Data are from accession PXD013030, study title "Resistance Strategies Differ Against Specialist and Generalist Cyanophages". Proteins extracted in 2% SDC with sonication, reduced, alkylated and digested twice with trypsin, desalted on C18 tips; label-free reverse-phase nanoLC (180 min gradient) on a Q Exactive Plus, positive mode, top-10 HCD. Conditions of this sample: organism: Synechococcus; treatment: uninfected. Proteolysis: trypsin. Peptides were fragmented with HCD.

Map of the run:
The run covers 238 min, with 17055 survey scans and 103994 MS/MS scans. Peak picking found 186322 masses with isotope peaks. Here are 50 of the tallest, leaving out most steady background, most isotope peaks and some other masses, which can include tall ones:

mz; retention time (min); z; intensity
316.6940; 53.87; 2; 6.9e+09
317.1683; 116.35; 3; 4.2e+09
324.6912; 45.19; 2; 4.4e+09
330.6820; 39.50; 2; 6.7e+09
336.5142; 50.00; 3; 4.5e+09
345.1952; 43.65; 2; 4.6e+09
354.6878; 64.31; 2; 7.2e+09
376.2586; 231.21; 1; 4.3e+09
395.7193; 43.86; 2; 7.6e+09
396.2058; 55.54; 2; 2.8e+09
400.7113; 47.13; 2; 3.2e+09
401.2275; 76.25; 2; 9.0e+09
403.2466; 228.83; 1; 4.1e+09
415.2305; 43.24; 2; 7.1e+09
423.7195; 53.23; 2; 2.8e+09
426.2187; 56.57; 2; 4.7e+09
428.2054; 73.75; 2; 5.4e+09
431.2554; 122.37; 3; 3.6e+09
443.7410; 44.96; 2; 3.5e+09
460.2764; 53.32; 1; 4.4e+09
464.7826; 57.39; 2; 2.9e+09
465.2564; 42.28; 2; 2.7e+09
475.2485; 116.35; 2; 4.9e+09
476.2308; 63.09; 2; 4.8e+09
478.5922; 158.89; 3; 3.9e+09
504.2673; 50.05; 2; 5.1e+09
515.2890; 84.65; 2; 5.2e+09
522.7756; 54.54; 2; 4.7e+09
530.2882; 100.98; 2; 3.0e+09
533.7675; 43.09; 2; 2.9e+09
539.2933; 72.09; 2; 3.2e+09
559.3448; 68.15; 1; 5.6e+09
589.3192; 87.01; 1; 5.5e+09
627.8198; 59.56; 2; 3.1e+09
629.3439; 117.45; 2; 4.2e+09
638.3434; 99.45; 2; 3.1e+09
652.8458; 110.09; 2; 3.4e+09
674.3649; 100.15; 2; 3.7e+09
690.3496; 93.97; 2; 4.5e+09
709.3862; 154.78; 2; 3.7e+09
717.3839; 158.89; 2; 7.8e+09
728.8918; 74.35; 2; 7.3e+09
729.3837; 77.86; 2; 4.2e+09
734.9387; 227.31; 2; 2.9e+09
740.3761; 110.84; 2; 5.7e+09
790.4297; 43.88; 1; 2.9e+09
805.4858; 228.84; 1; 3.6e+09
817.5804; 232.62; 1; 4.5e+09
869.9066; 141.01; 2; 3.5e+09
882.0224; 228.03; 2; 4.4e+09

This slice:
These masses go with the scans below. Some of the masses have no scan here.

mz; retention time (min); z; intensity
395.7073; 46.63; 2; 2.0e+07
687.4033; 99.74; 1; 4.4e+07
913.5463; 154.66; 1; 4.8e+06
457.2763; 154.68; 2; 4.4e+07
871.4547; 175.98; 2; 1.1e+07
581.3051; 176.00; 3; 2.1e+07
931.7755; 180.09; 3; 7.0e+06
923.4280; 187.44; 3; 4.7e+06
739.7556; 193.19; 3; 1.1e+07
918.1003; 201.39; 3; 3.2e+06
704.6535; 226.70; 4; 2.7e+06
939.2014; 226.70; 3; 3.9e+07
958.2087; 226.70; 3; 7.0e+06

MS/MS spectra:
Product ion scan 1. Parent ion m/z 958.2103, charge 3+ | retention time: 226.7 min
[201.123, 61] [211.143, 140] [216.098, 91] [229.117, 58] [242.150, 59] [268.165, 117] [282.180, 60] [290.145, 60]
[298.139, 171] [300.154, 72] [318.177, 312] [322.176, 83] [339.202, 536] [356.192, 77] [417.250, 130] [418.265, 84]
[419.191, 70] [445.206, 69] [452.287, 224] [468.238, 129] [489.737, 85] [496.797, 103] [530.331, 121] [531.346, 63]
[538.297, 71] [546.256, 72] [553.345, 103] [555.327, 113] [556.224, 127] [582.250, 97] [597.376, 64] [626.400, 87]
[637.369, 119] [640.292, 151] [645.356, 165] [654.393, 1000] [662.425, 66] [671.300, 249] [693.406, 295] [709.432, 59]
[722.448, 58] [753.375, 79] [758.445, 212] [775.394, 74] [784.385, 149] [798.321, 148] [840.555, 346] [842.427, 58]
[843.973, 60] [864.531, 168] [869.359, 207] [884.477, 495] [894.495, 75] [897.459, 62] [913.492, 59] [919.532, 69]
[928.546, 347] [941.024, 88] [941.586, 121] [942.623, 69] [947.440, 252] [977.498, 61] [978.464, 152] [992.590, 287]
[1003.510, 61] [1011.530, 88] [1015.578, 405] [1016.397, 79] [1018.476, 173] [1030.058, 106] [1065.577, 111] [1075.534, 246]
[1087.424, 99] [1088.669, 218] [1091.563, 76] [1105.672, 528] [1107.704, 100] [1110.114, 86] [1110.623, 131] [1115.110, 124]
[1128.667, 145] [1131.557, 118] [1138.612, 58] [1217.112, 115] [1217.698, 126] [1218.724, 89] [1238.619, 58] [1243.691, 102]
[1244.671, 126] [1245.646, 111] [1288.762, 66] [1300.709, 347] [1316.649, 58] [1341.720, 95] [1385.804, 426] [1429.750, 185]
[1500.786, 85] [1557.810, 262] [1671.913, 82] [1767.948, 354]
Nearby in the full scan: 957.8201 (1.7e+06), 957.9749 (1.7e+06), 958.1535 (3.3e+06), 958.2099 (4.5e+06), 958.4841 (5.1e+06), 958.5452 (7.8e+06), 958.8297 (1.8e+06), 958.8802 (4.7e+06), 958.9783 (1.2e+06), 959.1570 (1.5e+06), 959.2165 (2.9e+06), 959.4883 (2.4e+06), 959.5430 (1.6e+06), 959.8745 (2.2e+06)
Peptide call: (cam)-LKANAVPIQLPIGAEGDLSGIIDLVGNK
Reliability: tentative
Alternatives: LK(cam)ANAVPIQLPIGAEGDLSGIIDLVGNK, doubtful
Fragment assignments, taking the likeliest candidate: LS internal 201.123, PI internal 211.143, DL internal 229.117, IQ internal 242.150, AVP internal 268.165, b2-NH3 282.180, y3 318.177, PIQ internal 339.202, ANAV internal 356.192, y4 417.250, PIQL internal 452.287, b9 2+ 496.797, y5 530.331, b5-NH3 538.297, b10 2+ 553.345, b5 555.327, a6 626.400, b6-NH3 637.369, y6 645.356, b6 654.393, PIQLPI internal 662.425, y7 758.445, b8 864.531, y18 2+ 884.477, y9 928.546, y19 2+ 941.024, b9 992.590, y10 1015.578, b10 1105.672, y22 2+ 1110.114, y22 2+ M+1 1110.623, y11 1128.667, y12 1243.691, y13 1300.709, y14 1429.750, y15 1500.786, y16 1557.810, y18 1767.948

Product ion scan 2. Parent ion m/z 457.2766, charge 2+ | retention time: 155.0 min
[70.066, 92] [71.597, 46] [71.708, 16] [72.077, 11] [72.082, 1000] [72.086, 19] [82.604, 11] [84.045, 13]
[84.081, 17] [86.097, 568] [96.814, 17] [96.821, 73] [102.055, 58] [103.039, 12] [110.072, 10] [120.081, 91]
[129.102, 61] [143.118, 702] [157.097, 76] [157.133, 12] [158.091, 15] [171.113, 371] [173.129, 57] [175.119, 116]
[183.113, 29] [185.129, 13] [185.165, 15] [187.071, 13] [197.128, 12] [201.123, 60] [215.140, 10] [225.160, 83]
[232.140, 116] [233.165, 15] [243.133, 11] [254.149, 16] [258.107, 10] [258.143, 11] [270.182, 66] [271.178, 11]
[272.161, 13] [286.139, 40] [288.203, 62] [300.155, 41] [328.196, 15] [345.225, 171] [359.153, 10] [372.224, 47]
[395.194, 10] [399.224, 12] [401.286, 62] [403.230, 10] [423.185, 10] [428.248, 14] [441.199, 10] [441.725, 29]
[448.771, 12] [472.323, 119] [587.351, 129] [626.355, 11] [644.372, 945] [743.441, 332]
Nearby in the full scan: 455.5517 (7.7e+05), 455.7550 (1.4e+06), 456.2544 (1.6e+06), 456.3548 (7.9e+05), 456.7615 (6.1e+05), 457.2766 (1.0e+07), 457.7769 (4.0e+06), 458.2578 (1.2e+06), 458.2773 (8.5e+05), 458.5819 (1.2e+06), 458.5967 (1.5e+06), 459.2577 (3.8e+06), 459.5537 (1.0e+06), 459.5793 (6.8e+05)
Peptide call: GLVGEILGR
Reliability: confident
Fragment assignments: immonium V 72.082, immonium E-H2O 84.045, immonium L/I 86.097, immonium E 102.055, VG-CO internal 129.102, a2 143.118, VG internal 157.097, y1-NH3 158.091, b2 171.113, y1 175.119, GE internal 187.071, EI-CO internal 215.140, y2 232.140, EI internal 243.133, b3 270.182, VGE internal 286.139, GEI internal 300.155, y3-NH3 328.196, y3 345.225, y7 2+ 372.224, LVGE internal 399.224, y5 587.351, y6 644.372, y7 743.441

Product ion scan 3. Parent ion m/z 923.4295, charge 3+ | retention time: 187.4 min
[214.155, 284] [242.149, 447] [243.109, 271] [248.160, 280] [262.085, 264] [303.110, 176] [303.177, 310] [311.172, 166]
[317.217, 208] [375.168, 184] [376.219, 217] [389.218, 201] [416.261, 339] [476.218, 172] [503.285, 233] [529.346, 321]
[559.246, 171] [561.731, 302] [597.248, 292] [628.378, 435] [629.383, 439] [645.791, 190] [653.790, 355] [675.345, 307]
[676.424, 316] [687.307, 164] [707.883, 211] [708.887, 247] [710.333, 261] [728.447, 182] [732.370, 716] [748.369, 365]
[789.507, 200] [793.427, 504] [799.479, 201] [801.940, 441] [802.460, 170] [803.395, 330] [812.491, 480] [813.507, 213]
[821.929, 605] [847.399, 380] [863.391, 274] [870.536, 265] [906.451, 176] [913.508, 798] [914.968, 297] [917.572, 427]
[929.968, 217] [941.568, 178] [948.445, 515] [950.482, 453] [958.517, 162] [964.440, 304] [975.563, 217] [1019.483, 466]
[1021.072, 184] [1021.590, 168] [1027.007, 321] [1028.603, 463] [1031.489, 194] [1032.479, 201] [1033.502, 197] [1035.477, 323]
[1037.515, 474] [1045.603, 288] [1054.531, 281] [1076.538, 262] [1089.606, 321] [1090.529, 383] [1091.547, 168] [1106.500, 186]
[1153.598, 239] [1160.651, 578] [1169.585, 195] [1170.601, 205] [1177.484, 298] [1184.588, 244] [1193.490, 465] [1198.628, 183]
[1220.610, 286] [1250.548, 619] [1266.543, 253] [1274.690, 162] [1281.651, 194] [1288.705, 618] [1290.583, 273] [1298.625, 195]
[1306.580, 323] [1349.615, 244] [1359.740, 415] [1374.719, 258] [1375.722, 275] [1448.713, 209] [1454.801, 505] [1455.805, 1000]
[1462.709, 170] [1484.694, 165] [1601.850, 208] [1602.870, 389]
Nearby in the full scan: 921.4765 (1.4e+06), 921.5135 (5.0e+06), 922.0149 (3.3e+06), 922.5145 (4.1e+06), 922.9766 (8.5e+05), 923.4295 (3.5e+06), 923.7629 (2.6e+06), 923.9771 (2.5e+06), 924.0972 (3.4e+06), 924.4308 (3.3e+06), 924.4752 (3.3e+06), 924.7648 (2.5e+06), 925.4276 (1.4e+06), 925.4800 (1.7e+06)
Peptide call: NM(ox)ITGAAQM(ox)DGAILVC(cam)AATDGPMAQTK
Reliability: confident
Fragment assignments: y2 248.160, b2 262.085, b3-CH4SO 311.172, b3 375.168, y3 376.219, b4 476.218, y6 675.345, y7 732.370, y8 847.399, y9 948.445, y10 1019.483, y11 1090.529, b12 1193.490, y12 1250.548, b13 1306.580, y13 1349.615, y14 1462.709
Likely interfering peptide: GFGPEAQDQGALFLIQR, charge 2, m/z 923.97; its peaks: y2 303.177, y3 416.261, y4 529.346, b6 559.246, b7 687.307, y11 1288.705, y12 1359.740

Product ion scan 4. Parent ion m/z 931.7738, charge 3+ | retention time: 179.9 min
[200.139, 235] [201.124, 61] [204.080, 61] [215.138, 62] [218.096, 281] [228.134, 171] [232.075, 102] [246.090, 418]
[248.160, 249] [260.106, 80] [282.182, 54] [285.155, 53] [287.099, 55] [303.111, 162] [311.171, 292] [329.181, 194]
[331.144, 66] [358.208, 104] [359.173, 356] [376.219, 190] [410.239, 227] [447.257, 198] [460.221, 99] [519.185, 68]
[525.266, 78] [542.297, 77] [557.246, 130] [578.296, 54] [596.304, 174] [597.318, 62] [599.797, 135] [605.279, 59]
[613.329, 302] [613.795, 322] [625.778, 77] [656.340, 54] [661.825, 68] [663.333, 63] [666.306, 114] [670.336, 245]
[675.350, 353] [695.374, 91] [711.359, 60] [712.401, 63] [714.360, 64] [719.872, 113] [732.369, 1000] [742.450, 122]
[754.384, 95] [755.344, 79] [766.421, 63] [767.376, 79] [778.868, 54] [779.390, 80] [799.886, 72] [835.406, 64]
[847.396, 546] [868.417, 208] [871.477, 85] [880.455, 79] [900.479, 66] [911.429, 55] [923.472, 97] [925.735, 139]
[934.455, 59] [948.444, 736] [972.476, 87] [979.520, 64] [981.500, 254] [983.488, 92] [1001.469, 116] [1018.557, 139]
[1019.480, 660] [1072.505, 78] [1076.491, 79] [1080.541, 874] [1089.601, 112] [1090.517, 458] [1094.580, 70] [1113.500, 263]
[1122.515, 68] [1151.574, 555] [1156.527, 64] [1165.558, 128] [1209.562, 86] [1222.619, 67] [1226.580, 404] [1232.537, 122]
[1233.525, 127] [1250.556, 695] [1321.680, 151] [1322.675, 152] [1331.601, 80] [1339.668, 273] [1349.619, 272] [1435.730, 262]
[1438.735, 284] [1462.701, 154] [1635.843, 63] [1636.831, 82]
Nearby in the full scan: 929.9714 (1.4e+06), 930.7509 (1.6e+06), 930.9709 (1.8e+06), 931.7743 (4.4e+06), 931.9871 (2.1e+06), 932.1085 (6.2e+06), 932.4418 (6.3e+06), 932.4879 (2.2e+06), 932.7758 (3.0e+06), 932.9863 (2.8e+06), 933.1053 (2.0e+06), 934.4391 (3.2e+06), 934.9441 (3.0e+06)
Peptide call: unassigned

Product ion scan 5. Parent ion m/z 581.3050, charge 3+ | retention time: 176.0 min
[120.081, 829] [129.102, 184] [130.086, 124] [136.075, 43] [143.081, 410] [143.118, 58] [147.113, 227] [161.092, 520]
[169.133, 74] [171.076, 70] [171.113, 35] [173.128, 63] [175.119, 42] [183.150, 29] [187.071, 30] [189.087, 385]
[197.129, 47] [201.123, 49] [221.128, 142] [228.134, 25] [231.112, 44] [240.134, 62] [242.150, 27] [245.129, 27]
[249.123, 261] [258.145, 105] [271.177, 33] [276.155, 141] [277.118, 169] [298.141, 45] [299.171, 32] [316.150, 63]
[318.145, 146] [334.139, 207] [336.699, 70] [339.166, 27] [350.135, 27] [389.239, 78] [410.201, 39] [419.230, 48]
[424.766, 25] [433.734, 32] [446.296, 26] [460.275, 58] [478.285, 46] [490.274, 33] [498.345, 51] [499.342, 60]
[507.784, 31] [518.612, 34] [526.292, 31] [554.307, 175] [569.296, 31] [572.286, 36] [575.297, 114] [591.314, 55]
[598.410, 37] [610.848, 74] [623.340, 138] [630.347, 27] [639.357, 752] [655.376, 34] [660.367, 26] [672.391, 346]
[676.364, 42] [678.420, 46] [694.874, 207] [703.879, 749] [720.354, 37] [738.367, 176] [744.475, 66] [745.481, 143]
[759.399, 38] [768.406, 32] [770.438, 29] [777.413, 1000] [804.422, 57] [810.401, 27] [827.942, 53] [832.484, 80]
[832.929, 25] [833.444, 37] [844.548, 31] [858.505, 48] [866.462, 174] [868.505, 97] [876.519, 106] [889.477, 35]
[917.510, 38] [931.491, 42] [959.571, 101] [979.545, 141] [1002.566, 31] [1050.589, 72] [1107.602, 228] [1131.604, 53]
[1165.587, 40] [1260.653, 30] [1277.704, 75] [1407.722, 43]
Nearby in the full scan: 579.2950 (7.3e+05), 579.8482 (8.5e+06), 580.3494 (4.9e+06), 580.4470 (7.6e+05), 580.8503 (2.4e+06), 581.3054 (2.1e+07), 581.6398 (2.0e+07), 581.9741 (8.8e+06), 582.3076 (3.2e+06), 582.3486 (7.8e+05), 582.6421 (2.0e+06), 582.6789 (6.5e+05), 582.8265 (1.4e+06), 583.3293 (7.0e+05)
Peptide call: STFEGLGALKDYALEK
Reliability: confident
Fragment assignments: immonium F 120.081, y1-H2O 129.102, y1-NH3 130.086, immonium Y 136.075, GL-CO internal 143.118, y1 147.113, a2 161.092, b2-H2O 171.076, GL internal 171.113, EG internal 187.071, b2 189.087, TF-CO internal 221.128, GLG internal 228.134, TF-H2O internal 231.112, LGA internal 242.150, TF internal 249.123, y2-H2O 258.145, y2 276.155, FE internal 277.118, GLGA internal 299.171, b3-H2O 318.145, FEG internal 334.139, DYA internal 350.135, y3 389.239, y7 2+ 433.734, y4 460.275, y8 2+ 490.274, y14 3+ 518.612, y10 2+ 554.307, parent-H2O 3+ 575.297, y11 2+ 610.848, y5 623.340, y12-H2O 2+ 630.347, y12 2+ 639.357, y13-H2O 2+ 694.874, y13 2+ 703.879, y6-H2O 720.354, y6 738.367, y14-H2O 2+ 768.406, y14 2+ 777.413, y15 2+ 827.942, y7 866.462, y8 979.545, y9 1050.589, y10 1107.602, y12 1277.704

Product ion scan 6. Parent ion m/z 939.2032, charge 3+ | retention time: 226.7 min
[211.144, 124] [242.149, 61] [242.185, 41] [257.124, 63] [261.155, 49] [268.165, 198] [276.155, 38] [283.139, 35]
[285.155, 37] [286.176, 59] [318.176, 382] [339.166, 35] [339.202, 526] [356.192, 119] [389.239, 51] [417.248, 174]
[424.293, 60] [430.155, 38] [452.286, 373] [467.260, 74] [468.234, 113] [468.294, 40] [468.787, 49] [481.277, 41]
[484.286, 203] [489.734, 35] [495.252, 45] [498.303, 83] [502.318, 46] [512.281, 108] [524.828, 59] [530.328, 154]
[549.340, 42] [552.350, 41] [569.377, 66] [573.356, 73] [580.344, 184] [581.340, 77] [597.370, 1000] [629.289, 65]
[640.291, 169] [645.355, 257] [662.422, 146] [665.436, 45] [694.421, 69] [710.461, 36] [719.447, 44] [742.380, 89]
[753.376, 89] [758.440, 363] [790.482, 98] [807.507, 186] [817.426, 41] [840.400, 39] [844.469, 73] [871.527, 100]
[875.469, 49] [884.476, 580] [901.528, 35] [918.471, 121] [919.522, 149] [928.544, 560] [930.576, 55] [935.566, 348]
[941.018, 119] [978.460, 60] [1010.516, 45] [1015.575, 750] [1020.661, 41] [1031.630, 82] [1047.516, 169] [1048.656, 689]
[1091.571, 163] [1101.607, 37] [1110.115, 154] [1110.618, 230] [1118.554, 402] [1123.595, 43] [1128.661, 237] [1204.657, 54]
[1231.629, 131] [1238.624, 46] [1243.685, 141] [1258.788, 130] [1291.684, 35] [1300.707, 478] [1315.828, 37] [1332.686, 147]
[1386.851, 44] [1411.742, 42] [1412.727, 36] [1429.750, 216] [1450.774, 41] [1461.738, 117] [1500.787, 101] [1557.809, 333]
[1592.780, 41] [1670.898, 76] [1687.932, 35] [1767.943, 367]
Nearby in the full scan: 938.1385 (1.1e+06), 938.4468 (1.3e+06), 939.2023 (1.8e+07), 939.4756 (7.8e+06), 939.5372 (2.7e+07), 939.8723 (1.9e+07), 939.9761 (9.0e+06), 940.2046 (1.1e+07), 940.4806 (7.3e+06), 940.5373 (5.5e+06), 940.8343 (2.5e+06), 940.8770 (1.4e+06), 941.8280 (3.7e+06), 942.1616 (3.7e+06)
Peptide call: LKANAVPIQLPIGAEGDLSGIIDLVGNK
Reliability: confident
Fragment assignments: PI internal 211.144, IQ internal 242.149, b2 242.185, ANA internal 257.124, y2 261.155, AVP internal 268.165, NAV internal 285.155, y3 318.176, b7-NH3 2+ 339.202, ANAV internal 356.192, y4 417.248, PIQL internal 452.286, b5-NH3 481.277, b5 498.303, b10 2+ 524.828, y5 530.328, PIQLP internal 549.340, a6 569.377, b11 2+ 573.356, b6-NH3 580.344, b6 597.370, y6 645.355, PIQLPI internal 662.422, b7 694.421, y15-NH3 2+ 742.380, y7 758.440, b8-NH3 790.482, b8 807.507, b17 2+ 844.469, y8 871.527, y18-H2O 2+ 875.469, y18 2+ 884.476, y9 928.544, b9 935.566, y19 2+ 941.018, y10 1015.575, a10 1020.661, b10-NH3 1031.630, b10 1048.656, y22-NH3 2+ 1101.607, y22 2+ 1110.115, y22 2+ M+1 1110.618, y11 1128.661, y12 1243.685, b12 1258.788, y13 1300.707, b14 1386.851, y14-H2O 1411.742, y14-NH3 1412.727, y14 1429.750, y15 1500.787, y16 1557.809, y17 1670.898, b17 1687.932, y18 1767.943

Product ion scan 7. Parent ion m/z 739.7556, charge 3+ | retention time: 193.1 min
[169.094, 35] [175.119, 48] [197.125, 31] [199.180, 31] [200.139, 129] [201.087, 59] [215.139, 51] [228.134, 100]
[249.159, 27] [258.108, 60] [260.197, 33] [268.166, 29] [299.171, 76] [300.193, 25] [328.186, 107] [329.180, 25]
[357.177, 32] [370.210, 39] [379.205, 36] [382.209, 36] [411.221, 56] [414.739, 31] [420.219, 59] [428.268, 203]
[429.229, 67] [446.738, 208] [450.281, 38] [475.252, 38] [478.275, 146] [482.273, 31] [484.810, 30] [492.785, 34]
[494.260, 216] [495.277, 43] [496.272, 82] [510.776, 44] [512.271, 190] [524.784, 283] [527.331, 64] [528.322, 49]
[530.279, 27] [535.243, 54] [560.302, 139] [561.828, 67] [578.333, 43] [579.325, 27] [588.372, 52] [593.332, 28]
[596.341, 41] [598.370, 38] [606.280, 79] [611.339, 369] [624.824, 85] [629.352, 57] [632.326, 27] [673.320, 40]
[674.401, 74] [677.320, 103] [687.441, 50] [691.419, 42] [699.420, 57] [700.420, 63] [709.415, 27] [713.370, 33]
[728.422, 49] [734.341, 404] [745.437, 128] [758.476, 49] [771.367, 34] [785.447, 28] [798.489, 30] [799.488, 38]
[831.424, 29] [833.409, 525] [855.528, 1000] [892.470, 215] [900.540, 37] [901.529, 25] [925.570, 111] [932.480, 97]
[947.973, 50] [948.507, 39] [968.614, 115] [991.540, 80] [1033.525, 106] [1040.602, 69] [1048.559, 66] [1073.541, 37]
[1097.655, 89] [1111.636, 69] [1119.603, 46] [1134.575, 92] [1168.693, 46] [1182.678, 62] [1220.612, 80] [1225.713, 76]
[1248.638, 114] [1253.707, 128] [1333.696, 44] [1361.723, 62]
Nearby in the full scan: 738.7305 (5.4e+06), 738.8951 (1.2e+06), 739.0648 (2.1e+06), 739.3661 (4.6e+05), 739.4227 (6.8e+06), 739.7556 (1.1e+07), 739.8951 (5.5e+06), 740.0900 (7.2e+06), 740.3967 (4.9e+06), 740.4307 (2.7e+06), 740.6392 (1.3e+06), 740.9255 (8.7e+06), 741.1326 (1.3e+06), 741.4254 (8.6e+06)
Peptide call: AGLHVPVAM(ox)VGAELPAVNLTIK via the M+1 peak
Reliability: confident
Fragment assignments: VGA internal 228.134, GAE internal 258.108, y2 260.197, PVA internal 268.166, NLT internal 329.180, VGAE internal 357.177, b4 379.205, PAVN internal 382.209, AELP internal 411.221, y8 2+ 428.268, b9 2+ 446.738, a5 450.281, b5 478.275, y9 2+ 484.810, b10 2+ 496.272, b11 2+ 524.784, b12 2+ 560.302, y5 588.372, PAVNLT internal 596.341, b13 2+ 624.824, b7 674.401, y6 687.441, b8 745.437, y7 758.476, y8 855.528, b9 892.470, y9 968.614, b10 991.540, b11 1048.559, y10 1097.655, b12 1119.603, y11 1168.693, y12 1225.713, b13 1248.638, b14 1361.723

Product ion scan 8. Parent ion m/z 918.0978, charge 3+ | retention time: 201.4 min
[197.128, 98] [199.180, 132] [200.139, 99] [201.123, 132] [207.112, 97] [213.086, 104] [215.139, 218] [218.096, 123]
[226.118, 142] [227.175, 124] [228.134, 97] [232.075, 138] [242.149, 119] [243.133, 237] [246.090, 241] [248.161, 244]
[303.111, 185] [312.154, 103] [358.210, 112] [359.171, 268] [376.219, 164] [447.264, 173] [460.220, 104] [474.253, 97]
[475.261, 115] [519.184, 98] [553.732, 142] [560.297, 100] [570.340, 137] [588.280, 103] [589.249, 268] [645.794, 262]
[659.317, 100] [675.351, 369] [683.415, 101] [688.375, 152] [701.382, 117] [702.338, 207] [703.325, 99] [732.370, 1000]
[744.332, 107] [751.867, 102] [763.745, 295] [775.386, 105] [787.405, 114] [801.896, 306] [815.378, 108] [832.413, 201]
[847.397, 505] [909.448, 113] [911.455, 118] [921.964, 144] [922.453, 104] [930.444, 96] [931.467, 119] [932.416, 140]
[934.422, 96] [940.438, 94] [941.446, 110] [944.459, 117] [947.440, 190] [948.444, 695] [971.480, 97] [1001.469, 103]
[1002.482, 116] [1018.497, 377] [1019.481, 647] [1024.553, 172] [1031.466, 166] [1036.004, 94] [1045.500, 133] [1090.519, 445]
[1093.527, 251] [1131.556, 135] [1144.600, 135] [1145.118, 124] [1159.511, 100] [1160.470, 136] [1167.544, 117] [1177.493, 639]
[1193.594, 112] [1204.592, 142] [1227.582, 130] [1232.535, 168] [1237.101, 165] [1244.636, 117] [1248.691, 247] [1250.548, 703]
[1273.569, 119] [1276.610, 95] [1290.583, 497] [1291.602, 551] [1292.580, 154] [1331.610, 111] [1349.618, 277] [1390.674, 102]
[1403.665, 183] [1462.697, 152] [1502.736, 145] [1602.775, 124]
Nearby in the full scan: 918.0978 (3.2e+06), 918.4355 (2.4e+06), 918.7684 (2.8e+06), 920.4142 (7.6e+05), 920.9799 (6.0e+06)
Compared with scan 3, the neutral mass is about 16.00 Da lighter. Shared peaks include scan 3's y7, y8, y9, y10, y11, y12, y13 and y14. Moved by the same mass: that scan's b2 to 246.090, b3 to 359.171, b4 to 460.220, b12 to 1177.493, b13 to 1290.583.
Peptide call: NMITGAAQM(ox)DGAILVC(cam)AATDGPMAQTK
Reliability: confident
Fragment assignments: IT-H2O internal 197.128, IL-CO internal 199.180, IT internal 215.139, a2 218.096, IL internal 227.175, C(cam)A internal 232.075, GAI internal 242.149, b2 246.090, y2 248.161, C(cam)AA internal 303.111, y3-H2O 358.210, b3 359.171, y3 376.219, b4 460.220, b6 588.280, b7 659.317, y6 675.351, y7 732.370, y8 847.397, y9 948.444, y10-H2O 1001.469, y10 1019.481, y11 1090.519, b12-NH3 1160.470, b12 1177.493, y12-H2O 1232.535, y12 1250.548, b13 1290.583, y13-H2O 1331.610, y13 1349.618, b14 1403.665, y14 1462.697, b15 1502.736

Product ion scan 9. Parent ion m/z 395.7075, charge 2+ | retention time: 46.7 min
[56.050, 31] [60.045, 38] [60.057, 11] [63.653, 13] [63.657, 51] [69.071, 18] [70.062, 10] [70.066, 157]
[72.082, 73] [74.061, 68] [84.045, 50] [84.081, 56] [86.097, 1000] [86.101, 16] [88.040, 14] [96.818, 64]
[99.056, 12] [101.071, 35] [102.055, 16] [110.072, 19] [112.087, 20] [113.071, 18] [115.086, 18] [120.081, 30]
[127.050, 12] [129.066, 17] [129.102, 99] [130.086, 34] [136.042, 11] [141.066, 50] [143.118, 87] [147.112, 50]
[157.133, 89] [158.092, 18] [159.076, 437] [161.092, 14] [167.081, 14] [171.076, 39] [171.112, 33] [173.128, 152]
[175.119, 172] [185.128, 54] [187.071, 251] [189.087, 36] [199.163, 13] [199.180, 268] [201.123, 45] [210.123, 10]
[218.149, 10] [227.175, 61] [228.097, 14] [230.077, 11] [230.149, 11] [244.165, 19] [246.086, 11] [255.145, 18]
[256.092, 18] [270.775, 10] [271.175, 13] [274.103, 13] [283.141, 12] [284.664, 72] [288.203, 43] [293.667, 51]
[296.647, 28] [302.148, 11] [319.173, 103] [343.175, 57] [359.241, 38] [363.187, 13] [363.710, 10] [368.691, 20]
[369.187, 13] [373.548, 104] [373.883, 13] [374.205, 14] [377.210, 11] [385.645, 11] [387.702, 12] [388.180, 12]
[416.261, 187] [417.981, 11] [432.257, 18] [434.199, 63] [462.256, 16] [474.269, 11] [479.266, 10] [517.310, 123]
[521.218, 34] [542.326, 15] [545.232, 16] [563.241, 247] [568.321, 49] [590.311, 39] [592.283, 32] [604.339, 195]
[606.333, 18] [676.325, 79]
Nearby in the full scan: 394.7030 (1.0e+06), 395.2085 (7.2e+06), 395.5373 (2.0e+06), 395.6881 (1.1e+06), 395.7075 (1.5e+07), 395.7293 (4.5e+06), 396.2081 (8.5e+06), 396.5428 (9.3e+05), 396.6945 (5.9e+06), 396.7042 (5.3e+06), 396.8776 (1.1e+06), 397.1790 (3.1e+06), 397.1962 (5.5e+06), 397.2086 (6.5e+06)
Peptide call: SGETQLR
Reliability: tentative
Fragment assignments: a1 60.045, immonium T 74.061, immonium E-H2O 84.045, immonium L/I 86.097, immonium Q 101.071, immonium E 102.055, immonium R-NH3 112.087, b2-H2O 127.050, y1-NH3 158.092, y1 175.119, b3-H2O 256.092, y2-NH3 271.175, b3 274.103, y2 288.203, y3 416.261, y4 517.310

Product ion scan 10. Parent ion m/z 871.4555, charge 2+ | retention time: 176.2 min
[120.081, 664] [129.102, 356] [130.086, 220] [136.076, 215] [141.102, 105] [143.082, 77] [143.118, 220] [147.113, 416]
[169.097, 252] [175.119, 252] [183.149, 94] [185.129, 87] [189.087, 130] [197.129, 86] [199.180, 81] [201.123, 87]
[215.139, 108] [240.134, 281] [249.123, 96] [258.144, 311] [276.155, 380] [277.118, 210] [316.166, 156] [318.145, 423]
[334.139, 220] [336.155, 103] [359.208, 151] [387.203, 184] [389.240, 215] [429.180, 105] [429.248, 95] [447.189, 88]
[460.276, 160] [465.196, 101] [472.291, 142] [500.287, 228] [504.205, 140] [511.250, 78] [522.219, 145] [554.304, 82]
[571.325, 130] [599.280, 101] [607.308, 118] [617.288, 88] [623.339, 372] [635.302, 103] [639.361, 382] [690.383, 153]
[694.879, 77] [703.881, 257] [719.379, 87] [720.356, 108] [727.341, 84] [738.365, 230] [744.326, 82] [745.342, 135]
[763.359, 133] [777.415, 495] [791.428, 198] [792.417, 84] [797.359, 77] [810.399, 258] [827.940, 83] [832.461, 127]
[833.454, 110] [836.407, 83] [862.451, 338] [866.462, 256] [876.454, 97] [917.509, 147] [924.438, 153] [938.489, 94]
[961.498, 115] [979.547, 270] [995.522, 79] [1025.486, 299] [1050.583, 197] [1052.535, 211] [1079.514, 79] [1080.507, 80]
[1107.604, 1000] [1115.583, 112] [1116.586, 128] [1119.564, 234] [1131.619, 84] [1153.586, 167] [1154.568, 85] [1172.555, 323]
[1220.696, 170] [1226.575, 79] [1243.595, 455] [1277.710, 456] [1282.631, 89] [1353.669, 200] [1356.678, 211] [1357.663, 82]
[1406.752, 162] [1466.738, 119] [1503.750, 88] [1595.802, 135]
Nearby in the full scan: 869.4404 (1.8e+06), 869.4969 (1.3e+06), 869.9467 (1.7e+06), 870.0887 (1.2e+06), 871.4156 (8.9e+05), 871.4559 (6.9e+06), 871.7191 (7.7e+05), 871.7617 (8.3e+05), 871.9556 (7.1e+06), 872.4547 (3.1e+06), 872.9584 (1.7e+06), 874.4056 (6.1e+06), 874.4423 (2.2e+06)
The same neutral mass as scan 5, at another charge and at about the same time. Shared peaks include that scan's y9, y10, y10 2+, y12, y12 2+, y13 2+, y14 2+ and y15 2+.
Peptide call: STFEGLGALKDYALEK
Reliability: confident
Fragment assignments: immonium F 120.081, y1-H2O 129.102, y1-NH3 130.086, immonium Y 136.076, y1 147.113, AL internal 185.129, b2 189.087, TF internal 249.123, y2-H2O 258.144, y2 276.155, FE internal 277.118, b3-H2O 318.145, FEG internal 334.139, b3 336.155, y3 389.240, b4-H2O 447.189, y4 460.276, b4 465.196, b5-H2O 504.205, b5 522.219, y10 2+ 554.304, a6 607.308, b6-H2O 617.288, y5 623.339, b6 635.302, y12 2+ 639.361, y13-H2O 2+ 694.879, y13 2+ 703.881, y6-H2O 720.356, y6 738.365, b8 763.359, y14 2+ 777.415, y15 2+ 827.940, parent-H2O 2+ 862.451, y7 866.462, b9 876.454, y8 979.547, y9 1050.583, y10 1107.604, b11 1119.564, y11 1220.696, y12 1277.710, b12 1282.631, b13 1353.669, y13 1406.752, b14 1466.738, b15 1595.802

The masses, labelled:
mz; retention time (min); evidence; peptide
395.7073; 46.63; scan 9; SGETQLR (uncertain)
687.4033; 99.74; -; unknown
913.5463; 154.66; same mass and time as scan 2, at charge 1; GLVGEILGR
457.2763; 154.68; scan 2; GLVGEILGR
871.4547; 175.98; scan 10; STFEGLGALKDYALEK
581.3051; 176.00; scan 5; STFEGLGALKDYALEK
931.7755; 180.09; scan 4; unknown
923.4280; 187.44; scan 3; NM(ox)ITGAAQM(ox)DGAILVC(cam)AATDGPMAQTK
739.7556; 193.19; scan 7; AGLHVPVAM(ox)VGAELPAVNLTIK via the M+1 peak
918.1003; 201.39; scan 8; NMITGAAQM(ox)DGAILVC(cam)AATDGPMAQTK
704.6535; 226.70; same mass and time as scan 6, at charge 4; LKANAVPIQLPIGAEGDLSGIIDLVGNK
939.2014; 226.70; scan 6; LKANAVPIQLPIGAEGDLSGIIDLVGNK
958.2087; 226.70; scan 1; (cam)-LKANAVPIQLPIGAEGDLSGIIDLVGNK (uncertain)